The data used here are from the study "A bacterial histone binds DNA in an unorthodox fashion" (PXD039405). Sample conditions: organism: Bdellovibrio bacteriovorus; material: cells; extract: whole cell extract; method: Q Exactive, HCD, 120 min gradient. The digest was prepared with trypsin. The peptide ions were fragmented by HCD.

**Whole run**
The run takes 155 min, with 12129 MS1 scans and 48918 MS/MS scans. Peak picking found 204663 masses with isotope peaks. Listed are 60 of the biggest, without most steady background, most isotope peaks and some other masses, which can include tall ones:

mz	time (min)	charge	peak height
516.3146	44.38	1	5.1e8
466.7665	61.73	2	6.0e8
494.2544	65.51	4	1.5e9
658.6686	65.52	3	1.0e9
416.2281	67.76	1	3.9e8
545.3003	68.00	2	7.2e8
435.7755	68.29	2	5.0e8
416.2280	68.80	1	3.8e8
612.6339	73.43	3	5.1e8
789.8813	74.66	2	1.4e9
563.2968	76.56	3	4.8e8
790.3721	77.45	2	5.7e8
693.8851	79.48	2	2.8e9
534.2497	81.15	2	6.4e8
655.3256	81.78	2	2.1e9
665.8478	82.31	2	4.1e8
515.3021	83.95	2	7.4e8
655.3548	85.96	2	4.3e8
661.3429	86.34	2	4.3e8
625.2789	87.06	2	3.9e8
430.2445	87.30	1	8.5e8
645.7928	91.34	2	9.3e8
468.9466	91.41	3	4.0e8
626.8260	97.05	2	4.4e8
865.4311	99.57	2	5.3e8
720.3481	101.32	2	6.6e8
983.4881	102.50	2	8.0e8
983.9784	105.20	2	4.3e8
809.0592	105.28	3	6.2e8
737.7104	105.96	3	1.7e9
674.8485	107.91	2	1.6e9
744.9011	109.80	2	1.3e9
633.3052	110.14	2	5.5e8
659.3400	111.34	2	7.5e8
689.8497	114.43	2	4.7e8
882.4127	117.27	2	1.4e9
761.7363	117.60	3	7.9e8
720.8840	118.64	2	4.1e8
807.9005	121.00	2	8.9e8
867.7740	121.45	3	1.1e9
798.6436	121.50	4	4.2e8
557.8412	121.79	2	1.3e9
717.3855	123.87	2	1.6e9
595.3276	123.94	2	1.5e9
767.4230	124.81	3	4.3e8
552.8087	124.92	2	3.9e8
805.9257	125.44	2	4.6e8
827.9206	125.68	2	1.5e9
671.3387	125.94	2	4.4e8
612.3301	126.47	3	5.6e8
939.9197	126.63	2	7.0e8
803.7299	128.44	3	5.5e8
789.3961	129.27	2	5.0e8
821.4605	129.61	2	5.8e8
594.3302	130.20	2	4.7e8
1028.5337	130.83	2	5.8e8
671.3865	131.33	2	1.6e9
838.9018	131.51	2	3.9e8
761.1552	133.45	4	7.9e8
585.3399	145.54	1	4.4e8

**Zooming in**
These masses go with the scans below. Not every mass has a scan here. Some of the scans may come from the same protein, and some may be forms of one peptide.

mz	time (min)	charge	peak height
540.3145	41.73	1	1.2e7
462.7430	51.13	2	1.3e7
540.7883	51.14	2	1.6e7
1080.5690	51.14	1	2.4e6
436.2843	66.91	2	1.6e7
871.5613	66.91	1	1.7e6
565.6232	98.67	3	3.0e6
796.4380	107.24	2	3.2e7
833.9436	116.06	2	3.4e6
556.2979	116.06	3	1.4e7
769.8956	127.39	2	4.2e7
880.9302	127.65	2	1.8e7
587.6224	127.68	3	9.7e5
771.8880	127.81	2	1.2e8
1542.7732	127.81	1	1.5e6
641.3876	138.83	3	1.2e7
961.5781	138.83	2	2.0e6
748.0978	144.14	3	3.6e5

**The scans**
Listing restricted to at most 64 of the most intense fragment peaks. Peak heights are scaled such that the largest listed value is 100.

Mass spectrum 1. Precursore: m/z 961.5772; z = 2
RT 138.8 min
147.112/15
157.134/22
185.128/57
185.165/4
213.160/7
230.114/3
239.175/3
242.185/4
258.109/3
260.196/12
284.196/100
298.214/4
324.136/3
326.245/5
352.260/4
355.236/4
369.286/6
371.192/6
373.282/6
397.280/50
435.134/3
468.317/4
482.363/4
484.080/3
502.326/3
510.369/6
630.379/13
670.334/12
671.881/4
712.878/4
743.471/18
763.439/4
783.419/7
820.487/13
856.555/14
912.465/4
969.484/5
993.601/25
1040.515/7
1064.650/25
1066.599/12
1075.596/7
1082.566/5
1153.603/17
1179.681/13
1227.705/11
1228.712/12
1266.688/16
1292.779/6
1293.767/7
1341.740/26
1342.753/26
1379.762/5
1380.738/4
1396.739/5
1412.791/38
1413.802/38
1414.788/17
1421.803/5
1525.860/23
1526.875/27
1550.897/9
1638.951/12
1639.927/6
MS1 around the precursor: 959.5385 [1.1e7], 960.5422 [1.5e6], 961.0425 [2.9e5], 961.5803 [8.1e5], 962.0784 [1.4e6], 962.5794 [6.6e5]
Peak assignments: 147.112 -> y(1), 260.196 -> y(2), 373.282 -> y(3), 502.326 -> y(4), 630.379 -> y(5), 743.471 -> y(6), 856.555 -> y(7), 993.601 -> y(8), 1064.650 -> y(9), 1227.705 -> y(10), 1341.740 -> y(11), 1412.791 -> y(12), 1525.860 -> y(13), 763.439 -> y(13)^2+, 1638.951 -> y(14), 185.128 -> b(2), 284.196 -> b(3), 397.280 -> b(4), 510.369 -> b(5), 1066.599 -> b(10), 1179.681 -> b(11), 1292.779 -> b(12), 242.185 -> y(2)-H2O, 157.134 -> a(2), 369.286 -> a(4), 185.165 -> int IV-CO, 213.160 -> int IV, 230.114 -> int QE-CO, 258.109 -> int QE, 298.214 -> int ILA, 326.245 -> int IVI, 371.192 -> int LQE, 1228.712 -> y(10) 13C, 1342.753 -> y(11) 13C, 1413.802 -> y(12) 13C, 1526.875 -> y(13) 13C
Shortlist: {"AIVILANYAHLLQEILK": "99%"}
Source protein: Long-chain-fatty-acid--CoA ligase (fadD, Q6MM42)

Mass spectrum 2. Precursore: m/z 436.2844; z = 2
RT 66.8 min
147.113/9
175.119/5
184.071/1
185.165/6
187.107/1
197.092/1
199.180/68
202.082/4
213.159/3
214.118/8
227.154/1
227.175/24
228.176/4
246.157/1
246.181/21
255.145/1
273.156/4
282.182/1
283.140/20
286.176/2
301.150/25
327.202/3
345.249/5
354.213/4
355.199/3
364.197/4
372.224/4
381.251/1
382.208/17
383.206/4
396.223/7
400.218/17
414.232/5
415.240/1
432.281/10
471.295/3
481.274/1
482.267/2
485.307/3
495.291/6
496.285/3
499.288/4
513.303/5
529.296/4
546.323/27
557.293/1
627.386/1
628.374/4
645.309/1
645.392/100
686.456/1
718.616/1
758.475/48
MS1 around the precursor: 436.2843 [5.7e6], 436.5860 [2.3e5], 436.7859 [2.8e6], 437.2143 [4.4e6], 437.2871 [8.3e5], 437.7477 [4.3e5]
Peak assignments: 147.113 -> y(1), 246.181 -> y(2), 345.249 -> y(3), 432.281 -> y(4), 546.323 -> y(5), 645.392 -> y(6), 758.475 -> y(7), 227.175 -> b(2), 529.296 -> y(5)-NH3, 627.386 -> y(6)-H2O, 199.180 -> a(2), 184.071 -> int NS-H2O, 185.165 -> int LV-CO, 187.107 -> int SV, 202.082 -> int NS, 213.159 -> int LV, 214.118 -> int VN, 283.140 -> int VNS-H2O, 286.176 -> int SVV, 301.150 -> int VNS, 327.202 -> int LVN, 400.218 -> int VNSV, 414.232 -> int LVNS
Shortlist: {"ILVNSVVK": "99%"}
Source protein: Long-chain-fatty-acid--CoA ligase (fadD, Q6MM42)

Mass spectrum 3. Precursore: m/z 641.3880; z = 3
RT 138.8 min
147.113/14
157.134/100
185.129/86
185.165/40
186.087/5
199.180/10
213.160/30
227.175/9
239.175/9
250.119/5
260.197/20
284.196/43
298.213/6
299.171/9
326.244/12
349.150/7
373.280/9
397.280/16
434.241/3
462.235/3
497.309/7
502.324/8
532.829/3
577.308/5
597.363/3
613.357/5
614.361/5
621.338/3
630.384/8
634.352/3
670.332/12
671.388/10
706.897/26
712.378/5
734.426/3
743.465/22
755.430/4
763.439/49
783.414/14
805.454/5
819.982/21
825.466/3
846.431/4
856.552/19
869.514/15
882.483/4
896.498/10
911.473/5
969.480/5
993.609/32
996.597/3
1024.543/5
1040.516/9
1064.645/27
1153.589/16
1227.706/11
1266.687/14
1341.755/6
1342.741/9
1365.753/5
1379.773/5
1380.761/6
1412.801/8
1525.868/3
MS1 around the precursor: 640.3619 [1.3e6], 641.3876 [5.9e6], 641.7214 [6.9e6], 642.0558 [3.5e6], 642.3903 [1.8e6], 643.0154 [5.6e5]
The same neutral mass as scan 1, in a different charge state and at about the same time. Shared peaks include that scan's y(7), y(8), y(9), y(10), y(11), y(12), y(13) and y(13)^2+.
Peak assignments: 147.113 -> y(1), 260.197 -> y(2), 373.280 -> y(3), 502.324 -> y(4), 630.384 -> y(5), 743.465 -> y(6), 856.552 -> y(7), 993.609 -> y(8), 497.309 -> y(8)^2+, 1064.645 -> y(9), 532.829 -> y(9)^2+, 1227.706 -> y(10), 614.361 -> y(10)^2+, 1341.755 -> y(11), 1412.801 -> y(12), 706.897 -> y(12)^2+, 1525.868 -> y(13), 763.439 -> y(13)^2+, 819.982 -> y(14)^2+, 869.514 -> y(15)^2+, 185.129 -> b(2), 284.196 -> b(3), 397.280 -> b(4), 613.357 -> y(5)-NH3, 157.134 -> a(2), 185.165 -> int IV-CO, 186.087 -> int AN, 199.180 -> int IL-CO, 213.160 -> int IV, 227.175 -> int IL, 298.213 -> int ILA, 299.171 -> int LAN, 326.244 -> int IVI, 349.150 -> int ANY, 462.235 -> int LANY
Shortlist: {"AIVILANYAHLLQEILK": "99%"}
Source protein: Long-chain-fatty-acid--CoA ligase (fadD, Q6MM42)

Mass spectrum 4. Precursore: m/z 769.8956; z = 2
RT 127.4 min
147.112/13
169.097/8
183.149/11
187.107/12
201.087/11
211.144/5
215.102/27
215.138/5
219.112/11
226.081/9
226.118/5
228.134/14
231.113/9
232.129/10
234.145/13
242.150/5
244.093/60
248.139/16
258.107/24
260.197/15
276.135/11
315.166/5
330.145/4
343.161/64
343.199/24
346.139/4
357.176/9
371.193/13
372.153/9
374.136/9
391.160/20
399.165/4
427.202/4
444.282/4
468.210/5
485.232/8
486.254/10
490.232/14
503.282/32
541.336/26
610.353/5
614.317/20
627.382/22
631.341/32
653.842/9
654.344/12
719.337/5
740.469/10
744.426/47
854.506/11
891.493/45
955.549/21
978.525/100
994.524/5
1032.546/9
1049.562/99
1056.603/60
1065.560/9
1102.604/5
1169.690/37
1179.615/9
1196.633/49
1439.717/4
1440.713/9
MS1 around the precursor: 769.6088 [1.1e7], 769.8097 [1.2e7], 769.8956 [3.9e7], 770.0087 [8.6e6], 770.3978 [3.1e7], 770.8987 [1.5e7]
Peak assignments: 147.112 -> y(1), 260.197 -> y(2), 503.282 -> y(4), 631.341 -> y(5), 744.426 -> y(6), 891.493 -> y(7), 978.525 -> y(8), 1049.562 -> y(9), 1196.633 -> y(10), 1439.717 -> y(12), 215.102 -> b(2), 343.161 -> b(3), 490.232 -> b(4), 486.254 -> y(4)-NH3, 614.317 -> y(5)-NH3, 1179.615 -> y(10)-NH3, 653.842 -> y(11)-H2O^2+, 187.107 -> a(2), 315.166 -> a(3), 219.112 -> int FA, 242.150 -> int LQ, 244.093 -> int DQ, 248.139 -> int QF-CO, 276.135 -> int QF, 357.176 -> int NEL, 372.153 -> int QNE, 391.160 -> int DQF, 485.232 -> int LQNE, 654.344 -> y(11)-H2O^2+ 13C
Shortlist: {"VDQFASFLQNELK": "99%"}
Source protein: Long-chain-fatty-acid--CoA ligase (fadD, Q6MM42)

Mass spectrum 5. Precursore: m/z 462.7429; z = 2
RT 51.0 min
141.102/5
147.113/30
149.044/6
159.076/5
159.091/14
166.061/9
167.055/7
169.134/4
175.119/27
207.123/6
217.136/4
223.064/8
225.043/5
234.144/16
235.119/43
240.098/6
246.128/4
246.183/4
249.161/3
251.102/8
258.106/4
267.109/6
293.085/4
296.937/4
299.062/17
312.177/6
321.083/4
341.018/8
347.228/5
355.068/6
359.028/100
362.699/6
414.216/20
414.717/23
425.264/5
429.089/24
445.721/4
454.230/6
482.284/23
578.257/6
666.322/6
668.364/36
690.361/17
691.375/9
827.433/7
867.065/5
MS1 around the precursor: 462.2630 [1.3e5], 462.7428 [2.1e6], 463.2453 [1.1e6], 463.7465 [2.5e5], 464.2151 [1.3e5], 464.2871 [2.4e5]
Peak assignments: 147.113 -> y(1), 234.144 -> y(2), 347.228 -> y(3), 690.361 -> y(6), 414.216 -> y(7)^2+, 235.119 -> b(2), 578.257 -> b(5), 207.123 -> a(2), 454.230 -> p-NH3^2+
Shortlist: {"PHEVDLSK": "98%"}
Source protein: Long-chain-fatty-acid--CoA ligase (fadD, Q6MM42)

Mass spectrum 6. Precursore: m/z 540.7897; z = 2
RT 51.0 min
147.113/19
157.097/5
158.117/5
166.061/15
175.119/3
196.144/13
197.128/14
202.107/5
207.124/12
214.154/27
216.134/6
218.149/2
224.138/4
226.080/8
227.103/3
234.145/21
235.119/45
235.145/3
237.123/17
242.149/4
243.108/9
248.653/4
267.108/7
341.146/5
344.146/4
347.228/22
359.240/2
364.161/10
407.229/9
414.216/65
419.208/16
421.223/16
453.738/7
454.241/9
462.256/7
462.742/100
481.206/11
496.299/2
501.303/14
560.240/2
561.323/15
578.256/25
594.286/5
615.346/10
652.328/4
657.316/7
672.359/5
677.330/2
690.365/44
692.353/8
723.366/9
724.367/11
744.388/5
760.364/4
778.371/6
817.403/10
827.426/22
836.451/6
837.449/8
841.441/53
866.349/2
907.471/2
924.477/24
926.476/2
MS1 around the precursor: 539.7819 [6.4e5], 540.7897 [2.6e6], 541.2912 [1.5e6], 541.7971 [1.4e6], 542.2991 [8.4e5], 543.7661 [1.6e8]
Compared with scan 5, the neutral mass is about 156.09 Da heavier. The two peak together, so the shorter may have broken off the longer in the ion source. Shared peaks include scan 5's y(1), y(2), y(3), y(6) and y(7)^2+.
Peak assignments: 147.113 -> y(1), 234.145 -> y(2), 347.228 -> y(3), 462.256 -> y(4), 561.323 -> y(5), 690.365 -> y(6), 827.426 -> y(7), 414.216 -> y(7)^2+, 924.477 -> y(8), 462.742 -> y(8)^2+, 157.097 -> b(2), 216.134 -> y(2)-H2O, 672.359 -> y(6)-H2O, 453.738 -> y(8)-H2O^2+, 197.128 -> int VP, 207.124 -> int PH-CO, 235.119 -> int PH, 267.108 -> int HE, 344.146 -> int EVD, 364.161 -> int PHE, 481.206 -> int HEVD, 578.256 -> int PHEVD
Shortlist: {"GVPHEVDLSK": "99%"}
Source protein: Long-chain-fatty-acid--CoA ligase (fadD, Q6MM42)

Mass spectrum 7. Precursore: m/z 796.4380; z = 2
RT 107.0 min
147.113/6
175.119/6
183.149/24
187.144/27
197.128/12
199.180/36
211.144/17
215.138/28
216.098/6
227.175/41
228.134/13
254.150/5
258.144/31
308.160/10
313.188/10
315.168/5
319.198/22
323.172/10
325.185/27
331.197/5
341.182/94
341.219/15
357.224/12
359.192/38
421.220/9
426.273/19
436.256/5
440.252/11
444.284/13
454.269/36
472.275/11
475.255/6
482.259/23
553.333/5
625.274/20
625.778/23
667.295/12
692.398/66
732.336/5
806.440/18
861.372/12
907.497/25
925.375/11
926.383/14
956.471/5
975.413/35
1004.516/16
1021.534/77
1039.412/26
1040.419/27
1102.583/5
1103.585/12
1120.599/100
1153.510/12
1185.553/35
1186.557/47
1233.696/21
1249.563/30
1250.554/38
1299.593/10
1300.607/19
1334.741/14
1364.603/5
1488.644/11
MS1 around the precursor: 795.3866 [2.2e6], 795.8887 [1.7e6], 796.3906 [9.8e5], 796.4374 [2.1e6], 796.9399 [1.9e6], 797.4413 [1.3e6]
Peak assignments: 147.113 -> y(1), 319.198 -> y(3), 482.259 -> y(4), 692.398 -> y(6), 806.440 -> y(7), 907.497 -> y(8), 1021.534 -> y(9), 1120.599 -> y(10), 1233.696 -> y(11), 1334.741 -> y(12), 258.144 -> b(3), 359.192 -> b(4), 472.275 -> b(5), 1004.516 -> y(9)-NH3, 1102.583 -> y(10)-H2O, 1103.585 -> y(10)-NH3, 341.182 -> b(4)-H2O, 454.269 -> b(5)-H2O, 553.333 -> b(6)-H2O, 331.197 -> a(4), 444.284 -> a(5), 183.149 -> int PL-CO, 187.144 -> int LT-CO, 197.128 -> int LT-H2O, 211.144 -> int PL, 215.138 -> int LT, 216.098 -> int NT, 315.168 -> int VNT, 325.185 -> int NPL, 475.255 -> int PLYT
Shortlist: {"SGLTIVNTNPLYTAK": "99%"}
Source protein: Long-chain-fatty-acid--CoA ligase (fadD, Q6MM42)

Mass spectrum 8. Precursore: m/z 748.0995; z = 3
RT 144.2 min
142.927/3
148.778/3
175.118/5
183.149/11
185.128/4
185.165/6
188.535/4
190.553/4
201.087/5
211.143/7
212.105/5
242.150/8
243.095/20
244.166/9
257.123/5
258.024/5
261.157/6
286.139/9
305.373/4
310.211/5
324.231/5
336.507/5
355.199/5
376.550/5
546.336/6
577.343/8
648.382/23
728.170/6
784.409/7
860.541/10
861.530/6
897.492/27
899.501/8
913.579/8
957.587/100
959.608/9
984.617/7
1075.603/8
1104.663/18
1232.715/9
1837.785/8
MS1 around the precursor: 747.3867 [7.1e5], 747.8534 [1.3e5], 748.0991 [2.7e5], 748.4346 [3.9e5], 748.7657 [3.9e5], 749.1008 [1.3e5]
Peak assignments: 175.118 -> y(1), 577.343 -> y(5), 648.382 -> y(6), 860.541 -> y(8), 957.587 -> y(9), 1104.663 -> y(10), 1232.715 -> y(11), 185.128 -> b(2), 784.409 -> b(7), 897.492 -> b(8), 183.149 -> int PI-CO, 211.143 -> int PI, 212.105 -> int PN, 242.150 -> int IQ, 310.211 -> int PIV
Shortlist: {"IAIQM(+15.99)PNLLQFPIVAFAALR": "99%"}
Source protein: Long-chain-fatty-acid--CoA ligase (fadD, Q6MM42)

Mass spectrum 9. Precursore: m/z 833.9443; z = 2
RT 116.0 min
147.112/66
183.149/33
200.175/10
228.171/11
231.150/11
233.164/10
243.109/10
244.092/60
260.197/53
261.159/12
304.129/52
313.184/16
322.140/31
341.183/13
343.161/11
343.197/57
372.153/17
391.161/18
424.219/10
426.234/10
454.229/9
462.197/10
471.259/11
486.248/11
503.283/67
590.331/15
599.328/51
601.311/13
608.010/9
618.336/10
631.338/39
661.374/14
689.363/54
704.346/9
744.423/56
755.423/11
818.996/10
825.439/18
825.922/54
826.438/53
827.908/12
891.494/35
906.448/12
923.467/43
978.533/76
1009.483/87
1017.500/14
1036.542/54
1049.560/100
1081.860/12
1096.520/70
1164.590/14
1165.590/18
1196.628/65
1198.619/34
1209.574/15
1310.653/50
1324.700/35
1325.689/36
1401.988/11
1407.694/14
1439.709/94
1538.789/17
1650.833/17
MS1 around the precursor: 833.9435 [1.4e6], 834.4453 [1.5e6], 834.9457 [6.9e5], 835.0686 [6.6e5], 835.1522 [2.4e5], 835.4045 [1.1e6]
Against scan 4, this peptide measures about 128.10 Da heavier. The peaks in common include scan 4's y(4), y(5), y(6), y(7), y(8), y(9), y(10) and y(12). Moved by the same mass: scan 4's b(2) to 343.197 (b(3) here), b(3) to 471.259 (b(4) here), b(4) to 618.336 (b(5) here).
Peak assignments: 147.112 -> y(1), 260.197 -> y(2), 503.283 -> y(4), 631.338 -> y(5), 744.423 -> y(6), 891.494 -> y(7), 978.533 -> y(8), 1049.560 -> y(9), 1196.628 -> y(10), 1324.700 -> y(11), 1439.709 -> y(12), 1538.789 -> y(13), 228.171 -> b(2), 343.197 -> b(3), 471.259 -> b(4), 618.336 -> b(5), 689.363 -> b(6), 923.467 -> b(8), 1036.542 -> b(9), 1164.590 -> b(10), 1407.694 -> b(12), 704.346 -> b(12)^2+, 486.248 -> y(4)-NH3, 454.229 -> b(4)-NH3, 906.448 -> b(8)-NH3, 200.175 -> a(2), 590.331 -> a(5), 825.439 -> p-NH3^2+, 233.164 -> int FL-CO, 243.109 -> int QN, 244.092 -> int DQ, 261.159 -> int FL, 343.161 -> int VDQ, 372.153 -> int QNE, 391.161 -> int DQF, 462.197 -> int DQFA, 1165.590 -> b(10) 13C
Shortlist: {"KVDQFASFLQNELK": "99%"}
Source protein: Long-chain-fatty-acid--CoA ligase (fadD, Q6MM42)

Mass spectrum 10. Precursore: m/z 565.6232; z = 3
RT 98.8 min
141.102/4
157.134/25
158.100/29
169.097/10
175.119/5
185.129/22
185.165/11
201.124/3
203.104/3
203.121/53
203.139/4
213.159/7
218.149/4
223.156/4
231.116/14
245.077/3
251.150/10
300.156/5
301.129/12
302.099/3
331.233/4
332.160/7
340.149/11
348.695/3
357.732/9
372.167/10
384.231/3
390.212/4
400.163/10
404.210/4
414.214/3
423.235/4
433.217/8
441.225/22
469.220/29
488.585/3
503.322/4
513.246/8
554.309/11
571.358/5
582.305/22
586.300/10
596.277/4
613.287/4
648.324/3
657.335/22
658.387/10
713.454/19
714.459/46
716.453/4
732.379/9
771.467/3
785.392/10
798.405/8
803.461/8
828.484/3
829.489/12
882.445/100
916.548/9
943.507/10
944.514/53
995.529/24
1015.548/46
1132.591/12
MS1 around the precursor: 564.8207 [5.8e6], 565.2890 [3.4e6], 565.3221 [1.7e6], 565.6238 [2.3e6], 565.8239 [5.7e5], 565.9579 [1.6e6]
Peak assignments: 175.119 -> y(1), 423.235 -> y(3), 586.300 -> y(4), 657.335 -> y(5), 785.392 -> y(6), 882.445 -> y(7), 995.529 -> y(8), 1132.591 -> y(9), 648.324 -> y(10)^2+, 732.379 -> y(12)^2+, 488.585 -> y(12)^3+, 231.116 -> b(2), 433.217 -> y(7)-NH3^2+, 203.121 -> a(2), 332.160 -> int PAY, 372.167 -> int AYH, 414.214 -> int YHL, 469.220 -> int PAYH, 582.305 -> int PAYHL
Shortlist: {"MVPAYHLPQAYTFR selected as M+1": "99%"}
Source protein: Long-chain-fatty-acid--CoA ligase (fadD, Q6MM42)

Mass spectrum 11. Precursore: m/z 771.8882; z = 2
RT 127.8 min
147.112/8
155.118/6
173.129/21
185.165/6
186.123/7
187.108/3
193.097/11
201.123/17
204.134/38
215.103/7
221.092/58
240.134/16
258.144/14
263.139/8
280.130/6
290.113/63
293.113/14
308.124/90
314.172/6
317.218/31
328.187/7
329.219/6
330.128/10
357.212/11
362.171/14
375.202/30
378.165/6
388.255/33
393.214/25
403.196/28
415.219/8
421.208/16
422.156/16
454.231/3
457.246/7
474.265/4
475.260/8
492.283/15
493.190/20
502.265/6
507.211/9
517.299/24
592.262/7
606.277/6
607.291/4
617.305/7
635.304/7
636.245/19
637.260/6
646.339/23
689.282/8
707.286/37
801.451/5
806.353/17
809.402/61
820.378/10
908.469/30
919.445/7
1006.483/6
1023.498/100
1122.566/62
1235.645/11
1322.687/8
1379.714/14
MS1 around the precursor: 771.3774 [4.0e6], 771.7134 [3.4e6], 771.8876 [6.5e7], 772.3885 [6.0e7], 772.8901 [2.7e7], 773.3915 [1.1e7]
Peak assignments: 147.112 -> y(1), 204.134 -> y(2), 317.218 -> y(3), 388.255 -> y(4), 517.299 -> y(5), 646.339 -> y(6), 809.402 -> y(7), 908.469 -> y(8), 1023.498 -> y(9), 1122.566 -> y(10), 1235.645 -> y(11), 1322.687 -> y(12), 1379.714 -> y(13), 221.092 -> b(2), 308.124 -> b(3), 421.208 -> b(4), 635.304 -> b(6), 186.123 -> y(2)-H2O, 187.108 -> y(2)-NH3, 290.113 -> b(3)-H2O, 403.196 -> b(4)-H2O, 502.265 -> b(5)-H2O, 193.097 -> a(2), 280.130 -> a(3), 393.214 -> a(4), 173.129 -> int SL-CO, 201.123 -> int SL, 215.103 -> int VD, 240.134 -> int GSL-H2O, 258.144 -> int GSL, 263.139 -> int VY, 293.113 -> int YE, 314.172 -> int VDV, 328.187 -> int LVD, 330.128 -> int EEA, 357.212 -> int GSLV, 378.165 -> int DVY, 415.219 -> int SLVD, 422.156 -> int YEE, 493.190 -> int YEEA, 507.211 -> int DVYE
Shortlist: {"YGSLVDVYEEAIGK": "99%"}
Source protein: Long-chain-fatty-acid--CoA ligase (fadD, Q6MM42)

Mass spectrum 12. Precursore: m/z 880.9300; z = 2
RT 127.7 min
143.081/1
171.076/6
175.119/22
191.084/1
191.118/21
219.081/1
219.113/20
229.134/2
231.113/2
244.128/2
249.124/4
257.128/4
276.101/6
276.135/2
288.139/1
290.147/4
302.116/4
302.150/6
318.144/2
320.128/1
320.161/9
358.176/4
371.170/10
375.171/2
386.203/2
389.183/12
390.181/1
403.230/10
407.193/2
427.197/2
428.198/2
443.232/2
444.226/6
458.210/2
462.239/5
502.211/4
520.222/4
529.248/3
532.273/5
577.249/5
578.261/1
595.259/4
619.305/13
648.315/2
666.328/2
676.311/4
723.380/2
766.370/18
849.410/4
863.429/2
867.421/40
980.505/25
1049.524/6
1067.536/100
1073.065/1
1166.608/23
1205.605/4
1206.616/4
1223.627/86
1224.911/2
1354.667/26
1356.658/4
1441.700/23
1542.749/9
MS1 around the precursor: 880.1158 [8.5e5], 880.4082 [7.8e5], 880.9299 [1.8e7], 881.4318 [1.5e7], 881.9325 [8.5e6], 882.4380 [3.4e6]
Peak assignments: 175.119 -> y(1), 290.147 -> y(2), 403.230 -> y(3), 532.273 -> y(4), 619.305 -> y(5), 766.370 -> y(6), 867.421 -> y(7), 980.505 -> y(8), 1067.536 -> y(9), 1166.608 -> y(10), 1223.627 -> y(11), 1354.667 -> y(12), 1441.700 -> y(13), 1542.749 -> y(14), 219.113 -> b(2), 320.161 -> b(3), 407.193 -> b(4), 595.259 -> b(6), 386.203 -> y(3)-NH3, 849.410 -> y(7)-H2O, 1049.524 -> y(9)-H2O, 302.150 -> b(3)-H2O, 389.183 -> b(4)-H2O, 520.222 -> b(5)-H2O, 577.249 -> b(6)-H2O, 676.311 -> b(7)-H2O, 191.118 -> a(2), 191.084 -> int SM-CO, 219.081 -> int SM, 231.113 -> int FT-H2O, 244.128 -> int GVS, 249.124 -> int FT, 276.101 -> int SMG, 288.139 -> int MGV, 302.116 -> int TSM-H2O, 320.128 -> int TSM, 375.171 -> int SMGV
Shortlist: {"AFTSMGVSLTFSELDR": "99%"}
Source protein: Long-chain-fatty-acid--CoA ligase (fadD, Q6MM42)

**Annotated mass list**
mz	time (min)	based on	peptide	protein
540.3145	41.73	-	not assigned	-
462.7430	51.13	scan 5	PHEVDLSK	fadD
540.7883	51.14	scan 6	GVPHEVDLSK	fadD
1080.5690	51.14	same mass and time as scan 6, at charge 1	GVPHEVDLSK	fadD
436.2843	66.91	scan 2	ILVNSVVK	fadD
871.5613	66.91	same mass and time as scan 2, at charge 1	ILVNSVVK	fadD
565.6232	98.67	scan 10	MVPAYHLPQAYTFR selected as M+1	fadD
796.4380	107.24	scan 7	SGLTIVNTNPLYTAK	fadD
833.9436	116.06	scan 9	KVDQFASFLQNELK	fadD
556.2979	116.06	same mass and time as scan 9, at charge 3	KVDQFASFLQNELK	fadD
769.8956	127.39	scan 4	VDQFASFLQNELK	fadD
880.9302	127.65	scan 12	AFTSMGVSLTFSELDR	fadD
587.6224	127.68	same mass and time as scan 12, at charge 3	AFTSMGVSLTFSELDR	fadD
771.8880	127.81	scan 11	YGSLVDVYEEAIGK	fadD
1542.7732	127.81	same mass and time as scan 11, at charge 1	YGSLVDVYEEAIGK	fadD
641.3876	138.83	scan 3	AIVILANYAHLLQEILK	fadD
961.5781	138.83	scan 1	AIVILANYAHLLQEILK	fadD
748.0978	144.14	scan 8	IAIQM(+15.99)PNLLQFPIVAFAALR	fadD

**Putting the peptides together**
- Scans 1, 2, 3, 4, 5, 6, 7, 8, 9, 10, 11 and 12: 11 peptides of Long-chain-fatty-acid--CoA ligase (fadD, Q6MM42). These scans cover residues 12-35, 41-70, 77-111, 124-140, 162-169 and 174-187 of its 554 residues.